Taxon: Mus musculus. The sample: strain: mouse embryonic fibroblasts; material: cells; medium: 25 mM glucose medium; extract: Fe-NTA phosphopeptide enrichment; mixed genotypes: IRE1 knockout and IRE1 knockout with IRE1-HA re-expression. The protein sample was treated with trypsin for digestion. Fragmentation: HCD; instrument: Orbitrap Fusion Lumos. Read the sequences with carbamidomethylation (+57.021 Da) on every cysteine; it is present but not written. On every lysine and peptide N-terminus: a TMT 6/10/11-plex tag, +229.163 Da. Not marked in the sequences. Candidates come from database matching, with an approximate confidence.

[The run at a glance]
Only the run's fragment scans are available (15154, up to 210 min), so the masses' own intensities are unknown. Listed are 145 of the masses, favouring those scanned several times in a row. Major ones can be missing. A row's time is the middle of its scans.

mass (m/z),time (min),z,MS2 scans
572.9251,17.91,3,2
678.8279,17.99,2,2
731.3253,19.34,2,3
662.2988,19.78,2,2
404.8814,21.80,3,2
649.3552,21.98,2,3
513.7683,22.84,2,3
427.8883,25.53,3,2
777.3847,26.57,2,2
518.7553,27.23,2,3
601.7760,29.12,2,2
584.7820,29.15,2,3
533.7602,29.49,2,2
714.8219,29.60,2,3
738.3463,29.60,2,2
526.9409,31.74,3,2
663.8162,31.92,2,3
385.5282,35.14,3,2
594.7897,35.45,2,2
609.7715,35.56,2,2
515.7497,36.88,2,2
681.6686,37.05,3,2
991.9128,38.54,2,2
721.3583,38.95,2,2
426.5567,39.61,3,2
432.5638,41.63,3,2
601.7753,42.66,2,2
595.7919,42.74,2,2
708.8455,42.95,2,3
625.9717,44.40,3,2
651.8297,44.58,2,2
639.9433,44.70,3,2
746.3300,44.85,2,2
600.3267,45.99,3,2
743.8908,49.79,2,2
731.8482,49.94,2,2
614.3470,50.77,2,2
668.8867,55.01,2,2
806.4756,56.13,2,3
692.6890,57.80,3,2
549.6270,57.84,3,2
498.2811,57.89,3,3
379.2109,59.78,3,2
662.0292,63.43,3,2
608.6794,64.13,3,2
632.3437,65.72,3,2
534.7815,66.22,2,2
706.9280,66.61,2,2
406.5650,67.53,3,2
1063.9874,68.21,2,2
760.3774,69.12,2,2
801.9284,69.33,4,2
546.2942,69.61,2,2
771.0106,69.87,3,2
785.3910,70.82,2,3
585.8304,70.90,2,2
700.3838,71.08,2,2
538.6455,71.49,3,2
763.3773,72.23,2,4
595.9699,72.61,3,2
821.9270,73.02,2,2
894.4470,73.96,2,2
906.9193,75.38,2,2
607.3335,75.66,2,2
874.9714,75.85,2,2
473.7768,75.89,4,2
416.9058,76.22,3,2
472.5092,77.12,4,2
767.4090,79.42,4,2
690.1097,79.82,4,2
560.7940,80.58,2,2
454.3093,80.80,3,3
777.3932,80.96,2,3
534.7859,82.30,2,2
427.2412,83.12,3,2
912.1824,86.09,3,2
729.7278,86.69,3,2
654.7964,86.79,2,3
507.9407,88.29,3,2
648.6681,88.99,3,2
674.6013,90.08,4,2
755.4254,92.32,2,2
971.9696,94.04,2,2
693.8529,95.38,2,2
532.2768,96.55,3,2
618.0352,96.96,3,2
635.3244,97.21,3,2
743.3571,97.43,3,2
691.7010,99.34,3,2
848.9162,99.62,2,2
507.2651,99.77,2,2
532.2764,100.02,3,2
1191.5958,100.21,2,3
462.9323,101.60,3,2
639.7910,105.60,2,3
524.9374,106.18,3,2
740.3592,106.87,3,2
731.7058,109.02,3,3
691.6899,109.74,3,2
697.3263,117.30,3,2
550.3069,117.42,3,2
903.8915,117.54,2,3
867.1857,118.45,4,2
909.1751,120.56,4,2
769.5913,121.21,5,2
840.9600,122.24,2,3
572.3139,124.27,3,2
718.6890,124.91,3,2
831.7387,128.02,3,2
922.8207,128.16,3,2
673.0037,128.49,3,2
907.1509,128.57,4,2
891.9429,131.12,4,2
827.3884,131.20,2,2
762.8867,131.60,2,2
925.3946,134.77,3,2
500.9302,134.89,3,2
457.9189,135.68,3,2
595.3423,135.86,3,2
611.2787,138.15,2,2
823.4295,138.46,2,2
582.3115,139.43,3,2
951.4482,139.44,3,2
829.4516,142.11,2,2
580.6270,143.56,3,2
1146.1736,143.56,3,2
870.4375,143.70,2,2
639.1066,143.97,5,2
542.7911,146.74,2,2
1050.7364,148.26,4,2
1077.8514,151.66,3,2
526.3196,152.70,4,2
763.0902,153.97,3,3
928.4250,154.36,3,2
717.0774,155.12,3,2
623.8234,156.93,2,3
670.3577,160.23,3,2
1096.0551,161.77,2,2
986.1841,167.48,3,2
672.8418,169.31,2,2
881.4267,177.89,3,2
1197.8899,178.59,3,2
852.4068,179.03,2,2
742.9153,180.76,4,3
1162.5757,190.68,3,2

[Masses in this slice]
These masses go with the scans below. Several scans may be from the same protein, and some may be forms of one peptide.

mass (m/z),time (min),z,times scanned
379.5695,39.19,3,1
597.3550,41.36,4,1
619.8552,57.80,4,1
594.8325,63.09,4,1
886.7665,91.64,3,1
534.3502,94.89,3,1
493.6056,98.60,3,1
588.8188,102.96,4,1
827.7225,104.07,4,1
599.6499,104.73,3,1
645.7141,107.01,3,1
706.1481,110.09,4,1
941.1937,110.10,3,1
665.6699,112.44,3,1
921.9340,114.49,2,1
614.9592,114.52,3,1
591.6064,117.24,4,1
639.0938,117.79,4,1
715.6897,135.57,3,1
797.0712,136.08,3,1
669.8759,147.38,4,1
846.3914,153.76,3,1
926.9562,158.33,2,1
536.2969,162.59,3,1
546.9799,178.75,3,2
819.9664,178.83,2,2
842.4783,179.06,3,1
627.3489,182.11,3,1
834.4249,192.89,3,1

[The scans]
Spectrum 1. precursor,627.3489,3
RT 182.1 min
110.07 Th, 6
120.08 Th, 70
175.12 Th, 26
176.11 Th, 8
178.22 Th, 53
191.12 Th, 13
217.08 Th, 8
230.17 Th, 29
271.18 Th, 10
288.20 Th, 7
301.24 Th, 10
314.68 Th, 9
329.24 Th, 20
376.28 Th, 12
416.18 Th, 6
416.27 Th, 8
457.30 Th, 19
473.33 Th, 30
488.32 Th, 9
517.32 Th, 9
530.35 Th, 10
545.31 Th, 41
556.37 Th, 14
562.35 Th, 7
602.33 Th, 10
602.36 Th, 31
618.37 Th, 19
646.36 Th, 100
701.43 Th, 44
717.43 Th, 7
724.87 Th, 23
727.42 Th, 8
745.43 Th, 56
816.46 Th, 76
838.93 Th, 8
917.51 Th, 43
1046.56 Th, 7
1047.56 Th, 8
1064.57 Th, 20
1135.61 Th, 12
Peptide call: VSETVAFTDVNSILR [secure, 99%]
Peak identities: 120.08 imm F, 175.12 y1, 217.08 int(SE), 230.17 cleaved tag, 271.18 y2-NH3, 288.20 y2, 301.24 a1, 329.24 b1, 416.18 int(DVNS), 416.27 b2, 488.32 y4, 517.32 a3, 545.31 b3, 602.36 y5, 618.37 a4, 646.36 b4, 701.43 y6, 717.43 a5, 727.42 b5-H2O, 745.43 b5, 816.46 b6, 917.51 y8, 1046.56 b8-H2O, 1047.56 b8-H2O iso1, 1064.57 b8, 1135.61 y10

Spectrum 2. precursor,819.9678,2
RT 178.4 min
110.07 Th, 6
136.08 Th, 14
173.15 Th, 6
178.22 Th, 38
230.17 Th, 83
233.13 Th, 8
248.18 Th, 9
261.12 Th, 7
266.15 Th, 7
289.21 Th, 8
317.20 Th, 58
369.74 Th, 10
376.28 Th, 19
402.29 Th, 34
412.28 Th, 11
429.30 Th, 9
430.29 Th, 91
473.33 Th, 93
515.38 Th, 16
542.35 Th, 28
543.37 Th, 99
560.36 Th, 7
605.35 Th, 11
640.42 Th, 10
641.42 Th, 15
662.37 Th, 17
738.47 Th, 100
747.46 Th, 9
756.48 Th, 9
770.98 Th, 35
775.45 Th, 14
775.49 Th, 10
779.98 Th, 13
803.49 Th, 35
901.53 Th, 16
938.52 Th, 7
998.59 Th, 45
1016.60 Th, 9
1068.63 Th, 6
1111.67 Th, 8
Peptide call: SILPYPVS(ph)PK [secure, 99%]
Peak identities: 136.08 imm Y, 230.17 cleaved tag, 233.13 int(PY-CO), 261.12 int(PY), 289.21 a1, 317.20 b1, 369.74 y5-H3PO4++, 376.28 y1, 402.29 a2, 412.28 b2-H2O, 430.29 b2, 473.33 y2, 515.38 a3, 542.35 y3-H3PO4, 543.37 b3, 640.42 b4, 641.42 y4-H3PO4, 738.47 y5-H3PO4, 770.98 prec-H3PO4++, 775.49 a5, 803.49 b5, 901.53 y6-H3PO4, 998.59 y7-H3PO4, 1068.63 b8-H3PO4, 1111.67 y8-H3PO4

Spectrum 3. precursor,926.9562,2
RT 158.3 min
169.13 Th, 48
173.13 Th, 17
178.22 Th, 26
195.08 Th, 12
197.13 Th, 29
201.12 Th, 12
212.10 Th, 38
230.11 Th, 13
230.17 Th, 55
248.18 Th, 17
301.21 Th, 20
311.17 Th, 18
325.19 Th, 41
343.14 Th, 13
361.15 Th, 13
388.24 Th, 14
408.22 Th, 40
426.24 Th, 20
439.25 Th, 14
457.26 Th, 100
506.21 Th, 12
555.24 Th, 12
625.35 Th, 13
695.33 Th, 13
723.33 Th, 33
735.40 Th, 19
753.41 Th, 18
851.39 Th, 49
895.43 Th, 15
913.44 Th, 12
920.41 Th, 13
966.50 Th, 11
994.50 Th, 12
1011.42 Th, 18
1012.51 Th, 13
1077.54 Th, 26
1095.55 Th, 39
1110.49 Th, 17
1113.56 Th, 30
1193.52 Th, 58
Peptide call: ASS(ph)PAQCVTPVQTVV [secure, 99%]
Peak identities: 169.13 int(PV-CO), 173.13 int(VT-CO), 197.13 int(PV), 201.12 int(VT), 212.10 int(QT-H2O), 230.11 int(QT), 230.17 cleaved tag, 301.21 b1, 325.19 int(PVQ), 343.14 int(CVT-H2O), 361.15 int(CVT), 388.24 b2, 426.24 int(TPVQ), 457.26 b3-H3PO4, 555.24 b3, 625.35 b5-H3PO4, 695.33 a5, 723.33 b5, 753.41 b6-H3PO4, 851.39 b6, 913.44 b7-H3PO4, 1011.42 b7, 1012.51 b8-H3PO4, 1110.49 b8, 1113.56 b9-H3PO4, 1193.52 b9-H2O

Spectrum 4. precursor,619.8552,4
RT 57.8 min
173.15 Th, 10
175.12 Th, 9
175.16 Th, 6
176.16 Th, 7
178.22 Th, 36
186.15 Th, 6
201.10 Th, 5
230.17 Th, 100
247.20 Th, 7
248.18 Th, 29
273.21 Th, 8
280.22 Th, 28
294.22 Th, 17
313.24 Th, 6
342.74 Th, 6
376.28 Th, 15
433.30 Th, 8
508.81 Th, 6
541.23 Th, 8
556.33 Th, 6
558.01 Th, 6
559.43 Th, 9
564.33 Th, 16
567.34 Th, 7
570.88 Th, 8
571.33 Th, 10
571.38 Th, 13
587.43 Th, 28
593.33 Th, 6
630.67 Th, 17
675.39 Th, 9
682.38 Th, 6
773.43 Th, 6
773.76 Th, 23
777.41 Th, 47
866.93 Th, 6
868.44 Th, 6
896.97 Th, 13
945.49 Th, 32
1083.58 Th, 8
Peptide call: KPPGSSDQSKPSCGK [secure, 99%]
Peak identities: 230.17 cleaved tag, 294.22 b1++, 342.74 b2++, 376.28 y1, 433.30 y2, 541.23 int(PPGSSD), 559.43 a1, 564.33 b7++, 567.34 b10+++, 587.43 b1, 593.33 y3, 630.67 y14+++, 675.39 y8++, 777.41 y5, 896.97 y13++, 945.49 y14++

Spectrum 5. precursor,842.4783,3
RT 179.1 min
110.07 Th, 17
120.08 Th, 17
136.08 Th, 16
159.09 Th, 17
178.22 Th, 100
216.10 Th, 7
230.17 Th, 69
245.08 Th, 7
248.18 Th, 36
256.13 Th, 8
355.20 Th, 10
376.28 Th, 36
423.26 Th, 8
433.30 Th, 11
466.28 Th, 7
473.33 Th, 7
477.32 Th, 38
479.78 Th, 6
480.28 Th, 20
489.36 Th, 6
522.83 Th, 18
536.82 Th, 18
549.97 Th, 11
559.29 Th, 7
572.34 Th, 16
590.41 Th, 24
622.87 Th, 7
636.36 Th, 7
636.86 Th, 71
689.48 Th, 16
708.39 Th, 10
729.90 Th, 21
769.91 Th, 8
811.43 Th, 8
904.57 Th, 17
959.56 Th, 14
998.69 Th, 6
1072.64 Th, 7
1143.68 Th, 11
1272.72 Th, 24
Peptide call: KEENLAEWYSQVITK [secure, 99%]
Peak identities: 136.08 imm Y, 159.09 imm W, 216.10 int(SQ), 230.17 cleaved tag, 376.28 y1, 423.26 b3++, 477.32 y2, 480.28 b4++, 536.82 b5++, 572.34 b6++, 590.41 y3, 636.86 b7++, 689.48 y4, 729.90 b8++, 811.43 b9++, 904.57 y6, 959.56 b4, 1072.64 b5, 1143.68 b6, 1272.72 b7

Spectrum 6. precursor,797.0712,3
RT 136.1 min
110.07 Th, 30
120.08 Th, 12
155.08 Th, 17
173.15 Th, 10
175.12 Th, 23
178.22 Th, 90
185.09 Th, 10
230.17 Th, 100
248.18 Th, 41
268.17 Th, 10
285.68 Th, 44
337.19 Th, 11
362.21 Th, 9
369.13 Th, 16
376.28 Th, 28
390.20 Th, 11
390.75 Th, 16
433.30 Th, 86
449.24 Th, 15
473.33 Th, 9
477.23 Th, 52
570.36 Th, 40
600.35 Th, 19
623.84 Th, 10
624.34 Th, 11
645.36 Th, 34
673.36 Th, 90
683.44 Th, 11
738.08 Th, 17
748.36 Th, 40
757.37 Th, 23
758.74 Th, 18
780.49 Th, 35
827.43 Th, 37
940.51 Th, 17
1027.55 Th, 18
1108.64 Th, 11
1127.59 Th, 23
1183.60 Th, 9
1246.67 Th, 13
Peptide call: CSPVPGLSSS(ph)PSGSPLHGK [uncertain, 55%]; else CSPVPGLSSSPSGS(ph)PLHGK [outside chance, 20%]; else CSPVPGLSS(ph)SPSGSPLHGK [outside chance, 20%]
Too few site-determining ions to place the modification firmly.
Peak identities (first sequence): 110.07 imm H, 155.08 int(PG), 185.09 int(SP), 230.17 cleaved tag, 268.17 int(PGL), 285.68 y3++, 362.21 a1, 376.28 y1, 390.20 b1, 390.75 y5++, 433.30 y2, 449.24 a2, 477.23 b2, 570.36 y3, 645.36 a4, 673.36 b4, 683.44 y4, 780.49 y5, 827.43 b6, 940.51 b7, 1027.55 b8, 1108.64 y9, 1183.60 b10-H3PO4

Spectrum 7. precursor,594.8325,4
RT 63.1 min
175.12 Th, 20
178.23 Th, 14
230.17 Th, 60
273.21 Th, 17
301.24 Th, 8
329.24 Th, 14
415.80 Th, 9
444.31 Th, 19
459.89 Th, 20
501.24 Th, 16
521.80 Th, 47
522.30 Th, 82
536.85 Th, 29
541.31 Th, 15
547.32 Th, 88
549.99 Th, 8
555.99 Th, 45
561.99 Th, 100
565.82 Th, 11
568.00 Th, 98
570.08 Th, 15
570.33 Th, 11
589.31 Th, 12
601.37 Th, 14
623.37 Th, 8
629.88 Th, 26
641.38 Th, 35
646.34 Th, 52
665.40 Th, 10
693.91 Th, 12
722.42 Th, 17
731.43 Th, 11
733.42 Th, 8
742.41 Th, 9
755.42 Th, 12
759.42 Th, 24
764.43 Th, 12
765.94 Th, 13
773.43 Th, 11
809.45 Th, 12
Peptide call: SQGSGLSSGGAGEGQGPKK [secure, 99%]
Peak identities: 230.17 cleaved tag, 415.80 y3++, 444.31 y4++, 536.85 y6++, 589.31 b4, 601.37 y7++, 629.88 y8++, 646.34 b5, 665.40 y9++, 693.91 y10++, 722.42 y11++, 731.43 a6, 759.42 b6, 765.94 y12++, 809.45 y13++

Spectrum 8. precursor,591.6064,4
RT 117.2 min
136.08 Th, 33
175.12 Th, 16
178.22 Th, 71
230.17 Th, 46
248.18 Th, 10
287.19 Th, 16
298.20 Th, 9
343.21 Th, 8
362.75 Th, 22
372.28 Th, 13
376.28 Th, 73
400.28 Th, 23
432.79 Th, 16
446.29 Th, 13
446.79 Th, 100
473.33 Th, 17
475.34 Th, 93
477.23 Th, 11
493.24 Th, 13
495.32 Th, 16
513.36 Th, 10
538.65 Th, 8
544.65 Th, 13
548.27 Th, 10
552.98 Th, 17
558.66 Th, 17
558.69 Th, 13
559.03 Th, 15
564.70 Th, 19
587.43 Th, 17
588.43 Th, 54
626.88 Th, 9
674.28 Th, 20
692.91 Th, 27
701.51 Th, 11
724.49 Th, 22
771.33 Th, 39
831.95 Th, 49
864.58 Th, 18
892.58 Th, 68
Peptide call: KHPAPPPSNYDILVK [secure, 99%]
Peak identities: 136.08 imm Y, 230.17 cleaved tag, 298.20 b4+++, 362.75 b2++, 376.28 y1, 446.79 b4++, 475.34 y2, 493.24 int(PPPSN), 495.32 b5++, 587.43 b1, 588.43 y3, 626.88 b8-H2O++, 674.28 int(PPSNYD), 692.91 b9++, 701.51 y4, 724.49 b2, 831.95 b11++, 864.58 a4, 892.58 b4

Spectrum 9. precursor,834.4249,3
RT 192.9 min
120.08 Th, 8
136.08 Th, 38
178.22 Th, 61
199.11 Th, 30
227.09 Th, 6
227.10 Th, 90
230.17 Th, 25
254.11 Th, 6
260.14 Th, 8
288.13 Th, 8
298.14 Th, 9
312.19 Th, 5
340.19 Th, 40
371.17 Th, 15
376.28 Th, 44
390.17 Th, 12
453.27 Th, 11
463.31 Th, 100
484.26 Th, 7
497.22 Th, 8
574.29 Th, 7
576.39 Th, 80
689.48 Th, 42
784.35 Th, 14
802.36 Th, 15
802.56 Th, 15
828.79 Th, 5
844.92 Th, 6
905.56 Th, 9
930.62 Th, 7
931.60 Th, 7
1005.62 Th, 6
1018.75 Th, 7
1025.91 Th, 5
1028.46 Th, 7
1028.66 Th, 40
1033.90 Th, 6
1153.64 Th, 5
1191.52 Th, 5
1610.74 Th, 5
Peptide call: no reliable match

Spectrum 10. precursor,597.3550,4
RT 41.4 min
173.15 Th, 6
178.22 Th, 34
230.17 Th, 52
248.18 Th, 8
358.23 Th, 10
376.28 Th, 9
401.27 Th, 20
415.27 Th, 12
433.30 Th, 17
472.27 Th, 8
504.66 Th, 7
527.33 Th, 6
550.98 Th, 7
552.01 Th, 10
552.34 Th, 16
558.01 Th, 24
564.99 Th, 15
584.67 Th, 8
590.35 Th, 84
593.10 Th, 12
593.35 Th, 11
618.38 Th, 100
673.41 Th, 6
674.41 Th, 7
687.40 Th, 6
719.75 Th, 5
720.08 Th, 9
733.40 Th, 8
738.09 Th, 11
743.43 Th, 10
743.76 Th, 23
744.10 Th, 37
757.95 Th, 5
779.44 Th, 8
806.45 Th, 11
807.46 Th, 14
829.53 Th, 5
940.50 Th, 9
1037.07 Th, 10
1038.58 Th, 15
Peptide call: QNKPQKQNDGQGK [secure, 99%]
Peak identities: 230.17 cleaved tag, 358.23 b1, 376.28 y1, 415.27 b3++, 433.30 y2, 472.27 b2, 552.01 b8+++, 552.34 b8+++ iso1, 590.35 b9+++, 593.10 prec-NH3++++, 593.35 prec-NH3++++ iso1, 618.38 y4, 733.40 y5, 779.44 y10++, 829.53 b3, 940.50 int(PQKQND)

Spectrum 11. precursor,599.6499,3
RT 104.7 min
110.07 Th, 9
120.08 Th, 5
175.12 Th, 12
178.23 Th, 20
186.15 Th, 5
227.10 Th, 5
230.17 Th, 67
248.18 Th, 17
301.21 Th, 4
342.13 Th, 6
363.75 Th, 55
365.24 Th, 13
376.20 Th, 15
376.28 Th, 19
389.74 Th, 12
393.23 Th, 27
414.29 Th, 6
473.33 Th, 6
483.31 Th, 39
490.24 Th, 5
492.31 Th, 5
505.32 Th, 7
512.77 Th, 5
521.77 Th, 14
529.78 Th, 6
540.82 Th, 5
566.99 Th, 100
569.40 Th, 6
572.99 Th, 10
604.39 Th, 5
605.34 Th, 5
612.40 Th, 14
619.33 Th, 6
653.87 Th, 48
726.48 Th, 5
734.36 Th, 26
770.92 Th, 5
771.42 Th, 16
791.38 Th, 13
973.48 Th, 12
Peptide call: YPEDGLS(ph)PPKR [secure, 99%]
Peak identities: 175.12 y1, 227.10 int(PE), 230.17 cleaved tag, 342.13 int(PED), 363.75 y4++, 365.24 a1, 393.23 b1, 483.31 y7-H3PO4++, 540.82 y8-H3PO4++, 566.99 prec-H3PO4+++, 605.34 y9-H3PO4++, 612.40 y3-NH3, 619.33 b3, 653.87 y10-H3PO4++, 726.48 y4, 734.36 b4, 791.38 b5, 973.48 b7-H3PO4

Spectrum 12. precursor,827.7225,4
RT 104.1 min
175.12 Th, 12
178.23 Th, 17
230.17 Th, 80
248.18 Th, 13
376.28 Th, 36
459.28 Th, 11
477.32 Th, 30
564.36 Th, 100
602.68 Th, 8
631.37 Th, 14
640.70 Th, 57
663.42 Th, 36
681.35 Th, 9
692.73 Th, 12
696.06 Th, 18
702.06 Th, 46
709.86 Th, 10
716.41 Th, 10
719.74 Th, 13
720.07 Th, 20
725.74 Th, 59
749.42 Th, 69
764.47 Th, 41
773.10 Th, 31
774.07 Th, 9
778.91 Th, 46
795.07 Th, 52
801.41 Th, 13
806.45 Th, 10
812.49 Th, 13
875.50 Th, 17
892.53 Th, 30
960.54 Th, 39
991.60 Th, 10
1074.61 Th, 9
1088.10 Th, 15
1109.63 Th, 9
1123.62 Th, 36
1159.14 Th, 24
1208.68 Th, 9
Peptide call: EKTGQEYKPGNPSAAAVQTVSTK [secure, 99%]
Peak identities: 230.17 cleaved tag, 376.28 y1, 477.32 y2, 564.36 y3, 602.68 b10+++, 640.70 b11+++, 663.42 y4, 702.06 b13+++, 725.74 b14+++, 749.42 b15+++, 764.47 y5, 773.10 b16+++, 875.50 y6-NH3, 892.53 y6, 960.54 b11++, 991.60 y7, 1088.10 b14++, 1123.62 b15++, 1159.14 b16++, 1208.68 b17++

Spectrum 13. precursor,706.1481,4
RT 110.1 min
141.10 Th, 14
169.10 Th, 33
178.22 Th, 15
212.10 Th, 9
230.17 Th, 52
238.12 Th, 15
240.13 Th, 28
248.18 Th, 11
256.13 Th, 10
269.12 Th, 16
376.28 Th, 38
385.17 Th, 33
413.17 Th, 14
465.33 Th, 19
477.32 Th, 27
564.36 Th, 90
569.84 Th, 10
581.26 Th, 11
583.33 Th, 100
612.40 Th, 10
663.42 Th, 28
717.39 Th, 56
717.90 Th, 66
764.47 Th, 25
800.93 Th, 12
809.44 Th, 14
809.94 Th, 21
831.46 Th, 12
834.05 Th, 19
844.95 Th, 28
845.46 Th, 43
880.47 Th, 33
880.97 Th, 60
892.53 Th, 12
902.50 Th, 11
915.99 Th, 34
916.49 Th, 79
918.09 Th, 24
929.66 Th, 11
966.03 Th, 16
Against scan 12, the neutral mass is about 486.30 Da lighter. Shared peaks include that scan's y1, y2, y3, y4, y5 and y6. Moved by the same mass, divided by the ion's charge: that scan's b11++ to 717.39 (b9++ here), b14++ to 844.95 (b12++ here), b15++ to 880.47 (b13++ here), b16++ to 915.99 (b14++ here).
Peptide call: TGQEYKPGNPSAAAVQTVSTK [secure, 99%]
Peak identities: 212.10 int(NP), 230.17 cleaved tag, 238.12 int(PSA-H2O), 256.13 int(PSA), 269.12 int(PGN), 376.28 y1, 477.32 y2, 564.36 y3, 583.33 b6++, 663.42 y4, 717.39 b9++, 717.90 b9++ iso1, 764.47 y5, 809.44 b11++, 809.94 b11++ iso1, 844.95 b12++, 845.46 b12++ iso1, 880.47 b13++, 880.97 b13++ iso1, 892.53 y6, 915.99 b14++

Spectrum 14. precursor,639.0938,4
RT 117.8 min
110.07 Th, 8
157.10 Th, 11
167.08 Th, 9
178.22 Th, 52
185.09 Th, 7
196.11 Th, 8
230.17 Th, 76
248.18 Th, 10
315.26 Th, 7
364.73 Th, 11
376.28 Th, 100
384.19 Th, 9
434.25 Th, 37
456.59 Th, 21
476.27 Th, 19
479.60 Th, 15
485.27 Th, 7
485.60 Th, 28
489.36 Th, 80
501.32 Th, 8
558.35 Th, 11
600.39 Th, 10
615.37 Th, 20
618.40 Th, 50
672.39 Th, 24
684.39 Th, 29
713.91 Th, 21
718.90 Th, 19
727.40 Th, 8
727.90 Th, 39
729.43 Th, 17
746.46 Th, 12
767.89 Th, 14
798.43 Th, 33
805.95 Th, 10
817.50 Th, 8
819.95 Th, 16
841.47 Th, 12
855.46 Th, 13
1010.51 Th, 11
Peptide call: LGTGGGGS(ph)PDKSPSAQELK [probable, 95%]
Peak identities: 157.10 int(SP-CO), 167.08 int(SP-H2O), 185.09 int(SP), 230.17 cleaved tag, 315.26 a1, 364.73 y4-H2O++, 376.28 y1, 384.19 int(PSAQ), 489.36 y2, 501.32 b3, 558.35 b4, 600.39 y3-H2O, 615.37 b5, 618.40 y3, 672.39 b6, 684.39 b11-H3PO4++, 727.90 b12-H3PO4++, 729.43 y4-NH3, 746.46 y4, 767.89 b12-H2O++, 798.43 b8-H3PO4, 817.50 y5, 819.95 b14-H3PO4++, 841.47 int(PDKSPS), 855.46 b15-H3PO4++, 1010.51 b10-H3PO4

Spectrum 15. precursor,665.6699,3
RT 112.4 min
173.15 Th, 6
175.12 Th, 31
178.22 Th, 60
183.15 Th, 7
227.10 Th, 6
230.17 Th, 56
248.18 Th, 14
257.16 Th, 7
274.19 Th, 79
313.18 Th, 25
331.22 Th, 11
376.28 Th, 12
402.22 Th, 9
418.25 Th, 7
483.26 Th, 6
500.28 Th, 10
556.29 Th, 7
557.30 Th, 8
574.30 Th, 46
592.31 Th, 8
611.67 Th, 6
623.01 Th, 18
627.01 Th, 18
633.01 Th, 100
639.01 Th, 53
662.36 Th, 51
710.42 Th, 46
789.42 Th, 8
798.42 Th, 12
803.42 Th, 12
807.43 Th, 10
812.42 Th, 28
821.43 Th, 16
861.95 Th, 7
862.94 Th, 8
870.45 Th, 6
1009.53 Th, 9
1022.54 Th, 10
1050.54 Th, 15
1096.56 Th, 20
Peptide call: TSSS(ph)PLSCRPLPEVR [probable, 85%]; else TSS(ph)SPLSCRPLPEVR [outside chance, 10%]
Too few site-determining ions to place the modification firmly.
Peak identities (first sequence): 175.12 y1, 227.10 int(PE), 230.17 cleaved tag, 257.16 y2-NH3, 274.19 y2, 331.22 b1, 418.25 b2, 483.26 y4-NH3, 500.28 y4, 557.30 y9++, 574.30 b4-H3PO4, 633.01 prec-H3PO4+++, 662.36 y11++, 710.42 y6, 812.42 b13-H3PO4++, 1009.53 y8-NH3, 1096.56 y9-NH3

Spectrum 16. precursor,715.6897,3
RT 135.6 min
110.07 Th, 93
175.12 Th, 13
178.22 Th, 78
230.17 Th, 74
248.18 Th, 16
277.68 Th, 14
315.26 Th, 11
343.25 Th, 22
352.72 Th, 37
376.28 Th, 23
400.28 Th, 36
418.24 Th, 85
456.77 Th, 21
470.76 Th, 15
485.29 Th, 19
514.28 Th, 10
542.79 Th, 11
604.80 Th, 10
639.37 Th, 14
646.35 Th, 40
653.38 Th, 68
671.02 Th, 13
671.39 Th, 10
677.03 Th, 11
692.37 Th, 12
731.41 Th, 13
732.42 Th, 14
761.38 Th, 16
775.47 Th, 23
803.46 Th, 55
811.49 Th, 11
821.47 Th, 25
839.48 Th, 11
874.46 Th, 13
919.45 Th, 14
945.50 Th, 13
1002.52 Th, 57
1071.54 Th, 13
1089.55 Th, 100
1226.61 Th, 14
Peptide call: LGPSS(ph)PAHSGALDLDGVSR [favoured, 75%]; else LGPS(ph)SPAHSGALDLDGVSR [outside chance, 20%]
Too few site-determining ions to place the modification firmly.
Peak identities (first sequence): 110.07 imm H, 175.12 y1, 230.17 cleaved tag, 315.26 a1, 343.25 b1, 400.28 b2, 418.24 y4, 604.80 y12-H2O++, 646.35 y6, 653.38 b5-H3PO4, 761.38 y7, 821.47 b7-H3PO4, 874.46 y8, 919.45 b7, 945.50 y9, 1002.52 y10, 1071.54 y11-H2O, 1089.55 y11, 1226.61 y12

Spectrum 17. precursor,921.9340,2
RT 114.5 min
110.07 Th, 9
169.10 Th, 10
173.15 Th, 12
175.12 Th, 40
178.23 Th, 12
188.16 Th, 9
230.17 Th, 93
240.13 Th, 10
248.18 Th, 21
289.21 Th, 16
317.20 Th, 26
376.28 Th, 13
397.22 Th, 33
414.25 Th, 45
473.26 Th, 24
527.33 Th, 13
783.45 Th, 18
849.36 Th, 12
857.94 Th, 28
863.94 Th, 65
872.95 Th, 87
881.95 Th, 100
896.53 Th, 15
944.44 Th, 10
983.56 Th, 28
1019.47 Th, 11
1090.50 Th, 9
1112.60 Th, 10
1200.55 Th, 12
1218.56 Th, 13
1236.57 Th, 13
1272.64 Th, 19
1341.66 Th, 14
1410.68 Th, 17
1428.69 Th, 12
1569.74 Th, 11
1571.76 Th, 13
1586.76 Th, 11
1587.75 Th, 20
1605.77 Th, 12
Peptide call: SSS(ph)CESLGAQLPAAR [probable, 90%]; else SS(ph)SCESLGAQLPAAR [outside chance, 5%]
Too few site-determining ions to place the modification firmly.
Peak identities (first sequence): 169.10 int(PA), 175.12 y1, 230.17 cleaved tag, 240.13 int(PAA), 289.21 a1, 317.20 b1, 397.22 y4-NH3, 414.25 y4, 473.26 b3-H3PO4, 527.33 y5, 783.45 y8, 849.36 b6-H3PO4, 872.95 prec-H3PO4++, 896.53 y9, 983.56 y10, 1019.47 b8-H3PO4, 1090.50 b9-H3PO4, 1112.60 y11, 1218.56 b10-H3PO4, 1272.64 y12, 1341.66 y13-H3PO4, 1428.69 b12-H3PO4

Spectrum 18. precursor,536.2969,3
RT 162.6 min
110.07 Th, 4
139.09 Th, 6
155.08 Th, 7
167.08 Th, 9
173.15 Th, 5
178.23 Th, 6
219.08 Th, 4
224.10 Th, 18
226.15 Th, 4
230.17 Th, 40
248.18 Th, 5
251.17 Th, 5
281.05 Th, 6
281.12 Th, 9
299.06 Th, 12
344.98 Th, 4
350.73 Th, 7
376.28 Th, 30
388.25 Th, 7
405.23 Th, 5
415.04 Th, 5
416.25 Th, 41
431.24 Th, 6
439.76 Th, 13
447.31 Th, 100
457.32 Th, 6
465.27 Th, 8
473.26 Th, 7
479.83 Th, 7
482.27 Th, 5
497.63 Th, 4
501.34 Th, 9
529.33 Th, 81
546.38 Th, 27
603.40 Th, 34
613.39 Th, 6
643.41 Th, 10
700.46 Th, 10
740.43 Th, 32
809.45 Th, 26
Peptide call: WLPNS(ph)PGVAK [secure, 99%]
Peak identities: 155.08 int(PG), 230.17 cleaved tag, 350.73 y5++, 376.28 y1, 388.25 a1, 416.25 b1, 447.31 y2, 501.34 a2, 529.33 b2, 546.38 y3, 603.40 y4, 700.46 y5, 740.43 b4, 809.45 b5-H3PO4

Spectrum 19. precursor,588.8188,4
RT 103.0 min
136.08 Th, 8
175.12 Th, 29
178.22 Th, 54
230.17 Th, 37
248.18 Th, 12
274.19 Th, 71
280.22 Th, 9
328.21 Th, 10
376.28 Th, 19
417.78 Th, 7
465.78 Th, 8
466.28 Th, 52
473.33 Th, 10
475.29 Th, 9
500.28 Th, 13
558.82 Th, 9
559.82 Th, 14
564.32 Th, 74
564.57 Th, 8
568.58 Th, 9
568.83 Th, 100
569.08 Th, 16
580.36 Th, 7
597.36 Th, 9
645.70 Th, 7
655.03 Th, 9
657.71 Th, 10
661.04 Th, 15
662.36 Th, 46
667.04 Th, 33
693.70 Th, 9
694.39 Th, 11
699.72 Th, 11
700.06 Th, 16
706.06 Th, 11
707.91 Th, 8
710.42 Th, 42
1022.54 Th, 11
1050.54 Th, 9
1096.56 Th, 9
Compared with scan 15, the neutral mass is about 357.26 Da heavier. The peaks in common include scan 15's y1, y2, y4, y6 and y11++.
Peptide call: KTSSS(ph)PLSCRPLPEVR [favoured, 70%]; else KTSS(ph)SPLSCRPLPEVR [outside chance, 5%]; else KTS(ph)SSPLSCRPLPEVR [outside chance, 5%]
Too few site-determining ions to place the modification firmly.
Peak identities (first sequence): 175.12 y1, 230.17 cleaved tag, 274.19 y2, 466.28 b5-H3PO4++, 500.28 y4, 564.32 prec-H3PO4++++, 564.57 prec-H3PO4++++ iso1, 662.36 y11++, 693.70 b14+++, 710.42 y6, 1096.56 y9-NH3

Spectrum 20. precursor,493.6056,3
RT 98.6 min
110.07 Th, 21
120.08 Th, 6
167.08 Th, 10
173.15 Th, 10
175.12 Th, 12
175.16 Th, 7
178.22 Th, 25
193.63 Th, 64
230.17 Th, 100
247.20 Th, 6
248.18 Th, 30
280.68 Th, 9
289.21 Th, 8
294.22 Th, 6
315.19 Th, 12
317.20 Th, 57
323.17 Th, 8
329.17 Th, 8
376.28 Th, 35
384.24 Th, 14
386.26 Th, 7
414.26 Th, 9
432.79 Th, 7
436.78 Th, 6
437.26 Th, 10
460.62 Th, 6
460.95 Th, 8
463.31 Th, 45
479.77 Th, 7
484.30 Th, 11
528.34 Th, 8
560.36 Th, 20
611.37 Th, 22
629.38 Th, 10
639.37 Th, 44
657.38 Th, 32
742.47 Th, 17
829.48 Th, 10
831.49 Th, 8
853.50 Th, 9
Peptide call: SPPQIS(ph)PSK [secure, 99%]
Peak identities: 230.17 cleaved tag, 280.68 y3++, 289.21 a1, 315.19 y4-H3PO4++, 317.20 b1, 323.17 int(PPQ), 376.28 y1, 386.26 a2, 414.26 b2, 460.95 prec-H3PO4+++, 463.31 y2, 484.30 y7-H3PO4++, 560.36 y3, 611.37 a4, 629.38 y4-H3PO4, 639.37 b4, 742.47 y5-H3PO4

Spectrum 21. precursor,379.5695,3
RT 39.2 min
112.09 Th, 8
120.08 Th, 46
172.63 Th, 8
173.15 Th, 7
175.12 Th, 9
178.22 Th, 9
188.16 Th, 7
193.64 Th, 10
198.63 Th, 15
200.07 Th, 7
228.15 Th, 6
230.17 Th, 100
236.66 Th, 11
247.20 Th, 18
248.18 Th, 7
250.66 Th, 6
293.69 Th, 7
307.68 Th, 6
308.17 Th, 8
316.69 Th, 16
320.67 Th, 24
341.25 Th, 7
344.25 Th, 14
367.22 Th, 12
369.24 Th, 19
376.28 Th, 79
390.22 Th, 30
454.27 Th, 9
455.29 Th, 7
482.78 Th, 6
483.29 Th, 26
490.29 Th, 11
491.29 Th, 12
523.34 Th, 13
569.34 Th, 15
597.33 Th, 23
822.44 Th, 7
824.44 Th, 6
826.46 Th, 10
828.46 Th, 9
Peptide call: GRGGGFK [probable, 95%]
Peak identities: 112.09 imm R-NH3, 120.08 imm F, 230.17 cleaved tag, 250.66 b3++, 307.68 b5++, 376.28 y1, 483.29 b3-NH3, 523.34 y2, 597.33 b5-NH3

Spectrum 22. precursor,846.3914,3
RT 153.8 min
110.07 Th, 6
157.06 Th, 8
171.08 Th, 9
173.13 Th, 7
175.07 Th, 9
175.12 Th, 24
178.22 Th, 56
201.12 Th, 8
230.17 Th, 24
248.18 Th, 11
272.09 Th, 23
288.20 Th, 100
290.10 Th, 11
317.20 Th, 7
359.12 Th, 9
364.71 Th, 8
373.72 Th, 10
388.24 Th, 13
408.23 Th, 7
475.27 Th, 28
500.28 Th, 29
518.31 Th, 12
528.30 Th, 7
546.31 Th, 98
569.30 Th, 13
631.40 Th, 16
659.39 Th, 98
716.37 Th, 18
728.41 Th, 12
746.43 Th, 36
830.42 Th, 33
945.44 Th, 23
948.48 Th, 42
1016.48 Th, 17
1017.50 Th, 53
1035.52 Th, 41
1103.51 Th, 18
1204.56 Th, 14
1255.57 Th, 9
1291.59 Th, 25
Peptide call: SASAISSDSISTSADNFS(ph)PDLR [secure, 99%]
Peak identities: 157.06 int(SS-H2O), 173.13 int(IS-CO), 175.07 int(SS), 175.12 y1, 201.12 int(IS), 230.17 cleaved tag, 272.09 int(SSD-H2O), 288.20 y2, 290.10 int(SSD), 317.20 b1, 388.24 b2, 475.27 b3, 500.28 y4, 518.31 a4, 528.30 b4-H2O, 546.31 b4, 569.30 y5-H3PO4, 631.40 a5, 659.39 b5, 716.37 y6-H3PO4, 728.41 b6-H2O, 746.43 b6, 830.42 y7-H3PO4, 945.44 y8-H3PO4, 948.48 b8, 1016.48 y9-H3PO4, 1017.50 b9-H2O, 1035.52 b9, 1103.51 y10-H3PO4, 1204.56 y11-H3PO4, 1291.59 y12-H3PO4

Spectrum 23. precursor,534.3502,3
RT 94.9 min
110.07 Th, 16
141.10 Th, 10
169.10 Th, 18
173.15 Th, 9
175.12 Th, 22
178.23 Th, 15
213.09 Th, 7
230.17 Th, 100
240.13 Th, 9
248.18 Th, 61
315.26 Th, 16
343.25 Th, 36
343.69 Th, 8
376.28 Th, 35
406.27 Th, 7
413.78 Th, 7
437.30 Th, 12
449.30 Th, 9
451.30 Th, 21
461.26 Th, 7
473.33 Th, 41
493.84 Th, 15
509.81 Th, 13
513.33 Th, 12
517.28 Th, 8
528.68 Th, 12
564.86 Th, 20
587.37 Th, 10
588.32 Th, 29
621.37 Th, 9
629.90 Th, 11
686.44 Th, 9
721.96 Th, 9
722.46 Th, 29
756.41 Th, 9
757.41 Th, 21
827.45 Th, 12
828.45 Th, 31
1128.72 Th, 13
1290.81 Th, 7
Peptide call: IKNSLNPK [secure, 99%]
Peak identities: 230.17 cleaved tag, 315.26 a1, 343.25 b1, 376.28 y1, 451.30 b4++, 473.33 y2, 528.68 prec-NH3+++, 564.86 b6++, 587.37 y3, 629.90 y7++, 1128.72 b6

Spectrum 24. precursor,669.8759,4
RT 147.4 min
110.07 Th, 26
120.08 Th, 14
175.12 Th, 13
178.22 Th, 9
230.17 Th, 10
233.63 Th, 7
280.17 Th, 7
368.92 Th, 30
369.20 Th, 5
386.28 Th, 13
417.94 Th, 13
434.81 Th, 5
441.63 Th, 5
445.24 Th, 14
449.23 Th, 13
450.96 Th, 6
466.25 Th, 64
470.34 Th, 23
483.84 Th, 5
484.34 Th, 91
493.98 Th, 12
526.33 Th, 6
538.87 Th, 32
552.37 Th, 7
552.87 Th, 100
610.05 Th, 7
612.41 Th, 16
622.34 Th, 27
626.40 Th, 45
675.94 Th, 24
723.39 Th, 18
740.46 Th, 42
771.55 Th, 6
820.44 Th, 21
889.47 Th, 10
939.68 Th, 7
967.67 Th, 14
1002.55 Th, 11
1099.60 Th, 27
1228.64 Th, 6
Peptide call: IKAPVHFVEPLS(ph)PTGVPGHR [secure, 99%]
Peak identities: 110.07 imm H, 120.08 imm F, 175.12 y1, 230.17 cleaved tag, 233.63 y4++, 368.92 b6+++, 369.20 y3, 386.28 b3++, 417.94 b7+++, 434.81 b4++, 445.24 y9-H3PO4++, 449.23 y4-NH3, 450.96 b8+++, 466.25 y4, 484.34 b5++, 493.98 b9+++, 526.33 b10+++, 552.87 b6++, 622.34 y6, 626.40 b7++, 675.94 b8++, 723.39 y7, 740.46 b9++, 771.55 b3, 820.44 y8, 889.47 y9-H3PO4, 939.68 a5, 967.67 b5, 1002.55 y10-H3PO4, 1099.60 y11-H3PO4, 1228.64 y12-H3PO4

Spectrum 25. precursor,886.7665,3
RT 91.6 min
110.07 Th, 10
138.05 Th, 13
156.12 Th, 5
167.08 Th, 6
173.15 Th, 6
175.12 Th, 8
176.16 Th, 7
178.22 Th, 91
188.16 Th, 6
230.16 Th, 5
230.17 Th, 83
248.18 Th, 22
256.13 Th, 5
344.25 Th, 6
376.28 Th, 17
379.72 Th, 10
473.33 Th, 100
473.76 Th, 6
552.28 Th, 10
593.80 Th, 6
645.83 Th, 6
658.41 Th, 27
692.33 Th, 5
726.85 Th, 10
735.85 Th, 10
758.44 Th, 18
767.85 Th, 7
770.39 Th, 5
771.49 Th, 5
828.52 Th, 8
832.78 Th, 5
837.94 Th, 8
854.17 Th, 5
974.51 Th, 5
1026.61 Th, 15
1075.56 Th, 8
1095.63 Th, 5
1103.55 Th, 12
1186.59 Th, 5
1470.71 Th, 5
Peptide call: RLSGDSEEM(ox)SQS(ph)PTGLGQPK [probable, 90%]; else RLSGDSEEM(ox)S(ph)QSPTGLGQPK [outside chance, 5%]
Too few site-determining ions to place the modification firmly.
Peak identities (first sequence): 230.17 cleaved tag, 256.13 int(PTG), 376.28 y1, 379.72 b5++, 473.33 y2, 552.28 b8++, 658.41 y4, 758.44 b5, 767.85 b12-H3PO4++, 771.49 y5, 828.52 y6, 974.51 b7, 1026.61 y8, 1075.56 a8, 1095.63 y9-H3PO4, 1103.55 b8, 1186.59 b9-CH4SO

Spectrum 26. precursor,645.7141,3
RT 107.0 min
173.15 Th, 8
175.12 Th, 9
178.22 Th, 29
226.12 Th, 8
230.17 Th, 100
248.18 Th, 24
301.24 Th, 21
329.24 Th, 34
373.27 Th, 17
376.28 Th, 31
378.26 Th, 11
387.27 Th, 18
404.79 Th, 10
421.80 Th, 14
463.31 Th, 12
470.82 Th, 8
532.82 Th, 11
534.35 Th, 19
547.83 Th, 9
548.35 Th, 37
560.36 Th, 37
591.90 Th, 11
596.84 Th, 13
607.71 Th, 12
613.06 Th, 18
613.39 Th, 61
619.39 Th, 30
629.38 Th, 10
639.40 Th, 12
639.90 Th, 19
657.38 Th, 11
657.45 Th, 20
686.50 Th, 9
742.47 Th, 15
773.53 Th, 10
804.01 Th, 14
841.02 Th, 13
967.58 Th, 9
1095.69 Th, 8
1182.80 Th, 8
Compared with scan 20, the neutral mass is about 456.33 Da heavier. The peaks in common include that scan's y1, y2 and y3. Moved by the same mass: that scan's b1 to 773.53 (b3 here), b4 to 1095.69 (b6 here).
Peptide call: VKSPPQIS(ph)PSK [secure, 99%]
Peak identities: 230.17 cleaved tag, 301.24 a1, 329.24 b1, 376.28 y1, 378.26 b3-H2O++, 387.27 b3++, 463.31 y2, 532.82 y8-H3PO4++, 548.35 b6++, 560.36 y3, 613.06 prec-H3PO4+++, 629.38 y4-H3PO4, 639.40 b8-H3PO4++, 639.90 b8-H3PO4++ iso1, 686.50 b2, 742.47 y5-H3PO4, 773.53 b3, 967.58 y7-H3PO4, 1095.69 b6

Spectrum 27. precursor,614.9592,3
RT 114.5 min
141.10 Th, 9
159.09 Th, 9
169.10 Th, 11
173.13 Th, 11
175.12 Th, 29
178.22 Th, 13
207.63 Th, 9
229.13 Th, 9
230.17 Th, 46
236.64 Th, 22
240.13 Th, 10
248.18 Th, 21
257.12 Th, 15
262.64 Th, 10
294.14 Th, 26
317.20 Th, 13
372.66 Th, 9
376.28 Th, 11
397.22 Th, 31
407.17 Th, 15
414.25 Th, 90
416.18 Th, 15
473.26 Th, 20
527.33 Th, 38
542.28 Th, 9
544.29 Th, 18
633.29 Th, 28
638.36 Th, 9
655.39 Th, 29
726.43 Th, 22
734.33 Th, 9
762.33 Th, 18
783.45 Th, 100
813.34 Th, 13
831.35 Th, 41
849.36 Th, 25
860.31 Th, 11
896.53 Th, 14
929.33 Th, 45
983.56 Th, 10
The same neutral mass as scan 17, in a different charge state and at about the same time. The peaks in common include that scan's b1, y1, y4, y5, y8, y9 and y10.
Peptide call: SSS(ph)CESLGAQLPAAR [uncertain, 50%]; else SS(ph)SCESLGAQLPAAR [uncertain, 45%]
Too few site-determining ions to place the modification firmly.
Peak identities (first sequence): 141.10 int(PA-CO), 169.10 int(PA), 175.12 y1, 207.63 y4++, 229.13 y2-NH3, 230.17 cleaved tag, 240.13 int(PAA), 257.12 int(GAQ), 317.20 b1, 397.22 y4-NH3, 414.25 y4, 473.26 b3-H3PO4, 527.33 y5, 633.29 b4-H3PO4, 638.36 y6-NH3, 655.39 y6, 726.43 y7, 762.33 b5-H3PO4, 783.45 y8, 849.36 b6-H3PO4, 860.31 b5, 896.53 y9, 929.33 b6-H2O, 983.56 y10

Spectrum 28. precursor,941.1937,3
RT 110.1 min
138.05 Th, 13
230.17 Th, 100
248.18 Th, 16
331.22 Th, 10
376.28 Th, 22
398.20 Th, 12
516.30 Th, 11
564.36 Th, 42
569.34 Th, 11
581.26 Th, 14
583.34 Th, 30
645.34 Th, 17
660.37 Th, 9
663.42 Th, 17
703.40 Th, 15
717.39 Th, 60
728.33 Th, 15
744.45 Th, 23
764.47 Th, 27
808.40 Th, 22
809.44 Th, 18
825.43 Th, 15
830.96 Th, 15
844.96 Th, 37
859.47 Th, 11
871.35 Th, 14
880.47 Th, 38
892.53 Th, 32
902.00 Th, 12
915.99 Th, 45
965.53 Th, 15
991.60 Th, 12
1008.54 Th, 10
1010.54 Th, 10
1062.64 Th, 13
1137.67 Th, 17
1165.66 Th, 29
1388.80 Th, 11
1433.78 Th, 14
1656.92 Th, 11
The same neutral mass as scan 13, at another charge and at about the same time. The peaks in common include that scan's b12++, b13++, b14++, y1, y3, y4, y5 and y6.
Peptide call: TGQEYKPGNPSAAAVQTVSTK [secure, 99%]
Peak identities: 230.17 cleaved tag, 331.22 b1, 376.28 y1, 398.20 int(PSAAA), 516.30 b3, 564.36 y3, 583.34 b6++, 645.34 b4, 660.37 b8++, 663.42 y4, 717.39 b9++, 764.47 y5, 808.40 b5, 809.44 b11++, 844.96 b12++, 880.47 b13++, 892.53 y6, 915.99 b14++, 965.53 b15++, 991.60 y7, 1062.64 y8, 1137.67 a6, 1165.66 b6, 1388.80 y12, 1433.78 b9, 1656.92 y15

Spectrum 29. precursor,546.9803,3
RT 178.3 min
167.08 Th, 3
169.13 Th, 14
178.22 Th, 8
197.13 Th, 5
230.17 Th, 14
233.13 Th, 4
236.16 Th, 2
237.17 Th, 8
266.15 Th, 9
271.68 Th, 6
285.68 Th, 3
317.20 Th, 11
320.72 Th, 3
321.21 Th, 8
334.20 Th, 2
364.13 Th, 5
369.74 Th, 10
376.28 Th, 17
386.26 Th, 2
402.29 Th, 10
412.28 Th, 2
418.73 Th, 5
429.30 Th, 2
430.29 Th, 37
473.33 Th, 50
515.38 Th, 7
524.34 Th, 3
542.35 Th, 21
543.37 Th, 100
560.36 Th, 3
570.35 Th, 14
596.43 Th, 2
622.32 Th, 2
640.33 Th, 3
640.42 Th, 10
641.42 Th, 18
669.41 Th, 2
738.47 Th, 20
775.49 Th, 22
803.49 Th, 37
The same neutral mass as scan 2, at another charge and at about the same time. Shared peaks include scan 2's b1, b2, b3, b4, b5, y1 and y2.
Peptide call: SILPYPVS(ph)PK [secure, 99%]
Peak identities: 169.13 int(PV-CO), 197.13 int(PV), 230.17 cleaved tag, 237.17 y2++, 271.68 y3-H3PO4++, 317.20 b1, 321.21 y4-H3PO4++, 364.13 int(PVS(ph)), 369.74 y5-H3PO4++, 376.28 y1, 402.29 a2, 412.28 b2-H2O, 418.73 y5++, 430.29 b2, 473.33 y2, 515.38 a3, 542.35 y3-H3PO4, 543.37 b3, 622.32 y3-H2O, 640.33 y3, 640.42 b4, 641.42 y4-H3PO4, 738.47 y5-H3PO4, 775.49 a5, 803.49 b5

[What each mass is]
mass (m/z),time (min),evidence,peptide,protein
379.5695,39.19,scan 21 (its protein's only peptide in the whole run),GRGGGFK,Fmr1 (rests on one peptide)
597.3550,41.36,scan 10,QNKPQKQNDGQGK,Eprs1
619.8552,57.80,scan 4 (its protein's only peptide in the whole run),KPPGSSDQSKPSCGK,Dnajb14 (rests on one peptide)
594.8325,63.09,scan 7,SQGSGLSSGGAGEGQGPKK,Eprs1
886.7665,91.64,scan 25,RLSGDSEEM(ox)SQS(ph)PTGLGQPK (site uncertain),Baz2a
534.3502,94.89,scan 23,IKNSLNPK,Cpne3
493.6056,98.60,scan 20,SPPQIS(ph)PSK,Bcas3
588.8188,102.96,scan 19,KTSSS(ph)PLSCRPLPEVR (site uncertain),Sh3pxd2b
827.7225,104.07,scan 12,EKTGQEYKPGNPSAAAVQTVSTK,Eprs1
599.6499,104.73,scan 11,YPEDGLS(ph)PPKR,Baz2a
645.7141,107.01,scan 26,VKSPPQIS(ph)PSK,Bcas3
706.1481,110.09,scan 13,TGQEYKPGNPSAAAVQTVSTK,Eprs1
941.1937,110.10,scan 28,TGQEYKPGNPSAAAVQTVSTK,Eprs1
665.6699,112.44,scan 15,TSSS(ph)PLSCRPLPEVR (site uncertain),Sh3pxd2b
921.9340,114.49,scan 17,SSS(ph)CESLGAQLPAAR (site uncertain),Mtmr2
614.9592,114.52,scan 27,SSS(ph)CESLGAQLPAAR (site uncertain),Mtmr2
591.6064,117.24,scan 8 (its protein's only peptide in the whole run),KHPAPPPSNYDILVK,Dis3 (rests on one peptide)
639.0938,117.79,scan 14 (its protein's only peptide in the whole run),LGTGGGGS(ph)PDKSPSAQELK,Stub1 (rests on one peptide)
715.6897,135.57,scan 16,LGPSS(ph)PAHSGALDLDGVSR (site uncertain),Sh3pxd2b
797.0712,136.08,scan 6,CSPVPGLSSS(ph)PSGSPLHGK (site uncertain),Bcas3
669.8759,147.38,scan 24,IKAPVHFVEPLS(ph)PTGVPGHR,Camsap1
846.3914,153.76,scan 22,SASAISSDSISTSADNFS(ph)PDLR,Mtmr2
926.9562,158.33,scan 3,ASS(ph)PAQCVTPVQTVV,Mtmr2
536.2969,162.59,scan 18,WLPNS(ph)PGVAK,Mga
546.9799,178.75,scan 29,SILPYPVS(ph)PK,Mga
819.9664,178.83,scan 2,SILPYPVS(ph)PK,Mga
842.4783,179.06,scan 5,KEENLAEWYSQVITK,Eprs1
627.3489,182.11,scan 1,VSETVAFTDVNSILR,Eprs1
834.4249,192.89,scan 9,unlabelled,-

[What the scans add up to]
- Scans 1, 5, 7, 10, 12, 13 and 28: 6 peptides of Bifunctional glutamate/proline--tRNA ligase (Eprs1, Q8CGC7). These scans cover residues 42-56, 793-815, 975-987, 992-1010 and 1020-1034 of its 1512 residues.
- Scans 2, 18 and 29: 2 peptides of MAX gene-associated protein (Mga, A2AWL7). These scans cover residues 444-453 and 914-923 of its 3003 residues.
- Scans 3, 17, 22 and 27: 3 peptides of Phosphatidylinositol-3,5-bisphosphate 3-phosphatase MTMR2 (Mtmr2, Q9Z2D1). These scans cover residues 4-18, 41-62 and 629-643 of its 643 residues.
- Scans 6, 20 and 26: 3 peptides of BCAS3 microtubule associated cell migration factor (Bcas3, Q8CCN5). These scans cover residues 479-497 and 563-573 of its 928 residues.
- Scans 11 and 25: 2 peptides of Bromodomain adjacent to zinc finger domain protein 2A (Baz2a, Q91YE5). These scans cover residues 1372-1391 and 1761-1771 of its 1889 residues.
- Scans 15, 16 and 19: 3 peptides of SH3 and PX domain-containing protein 2B (Sh3pxd2b, A2AAY5). These scans cover residues 287-305 and 765-780 of its 908 residues.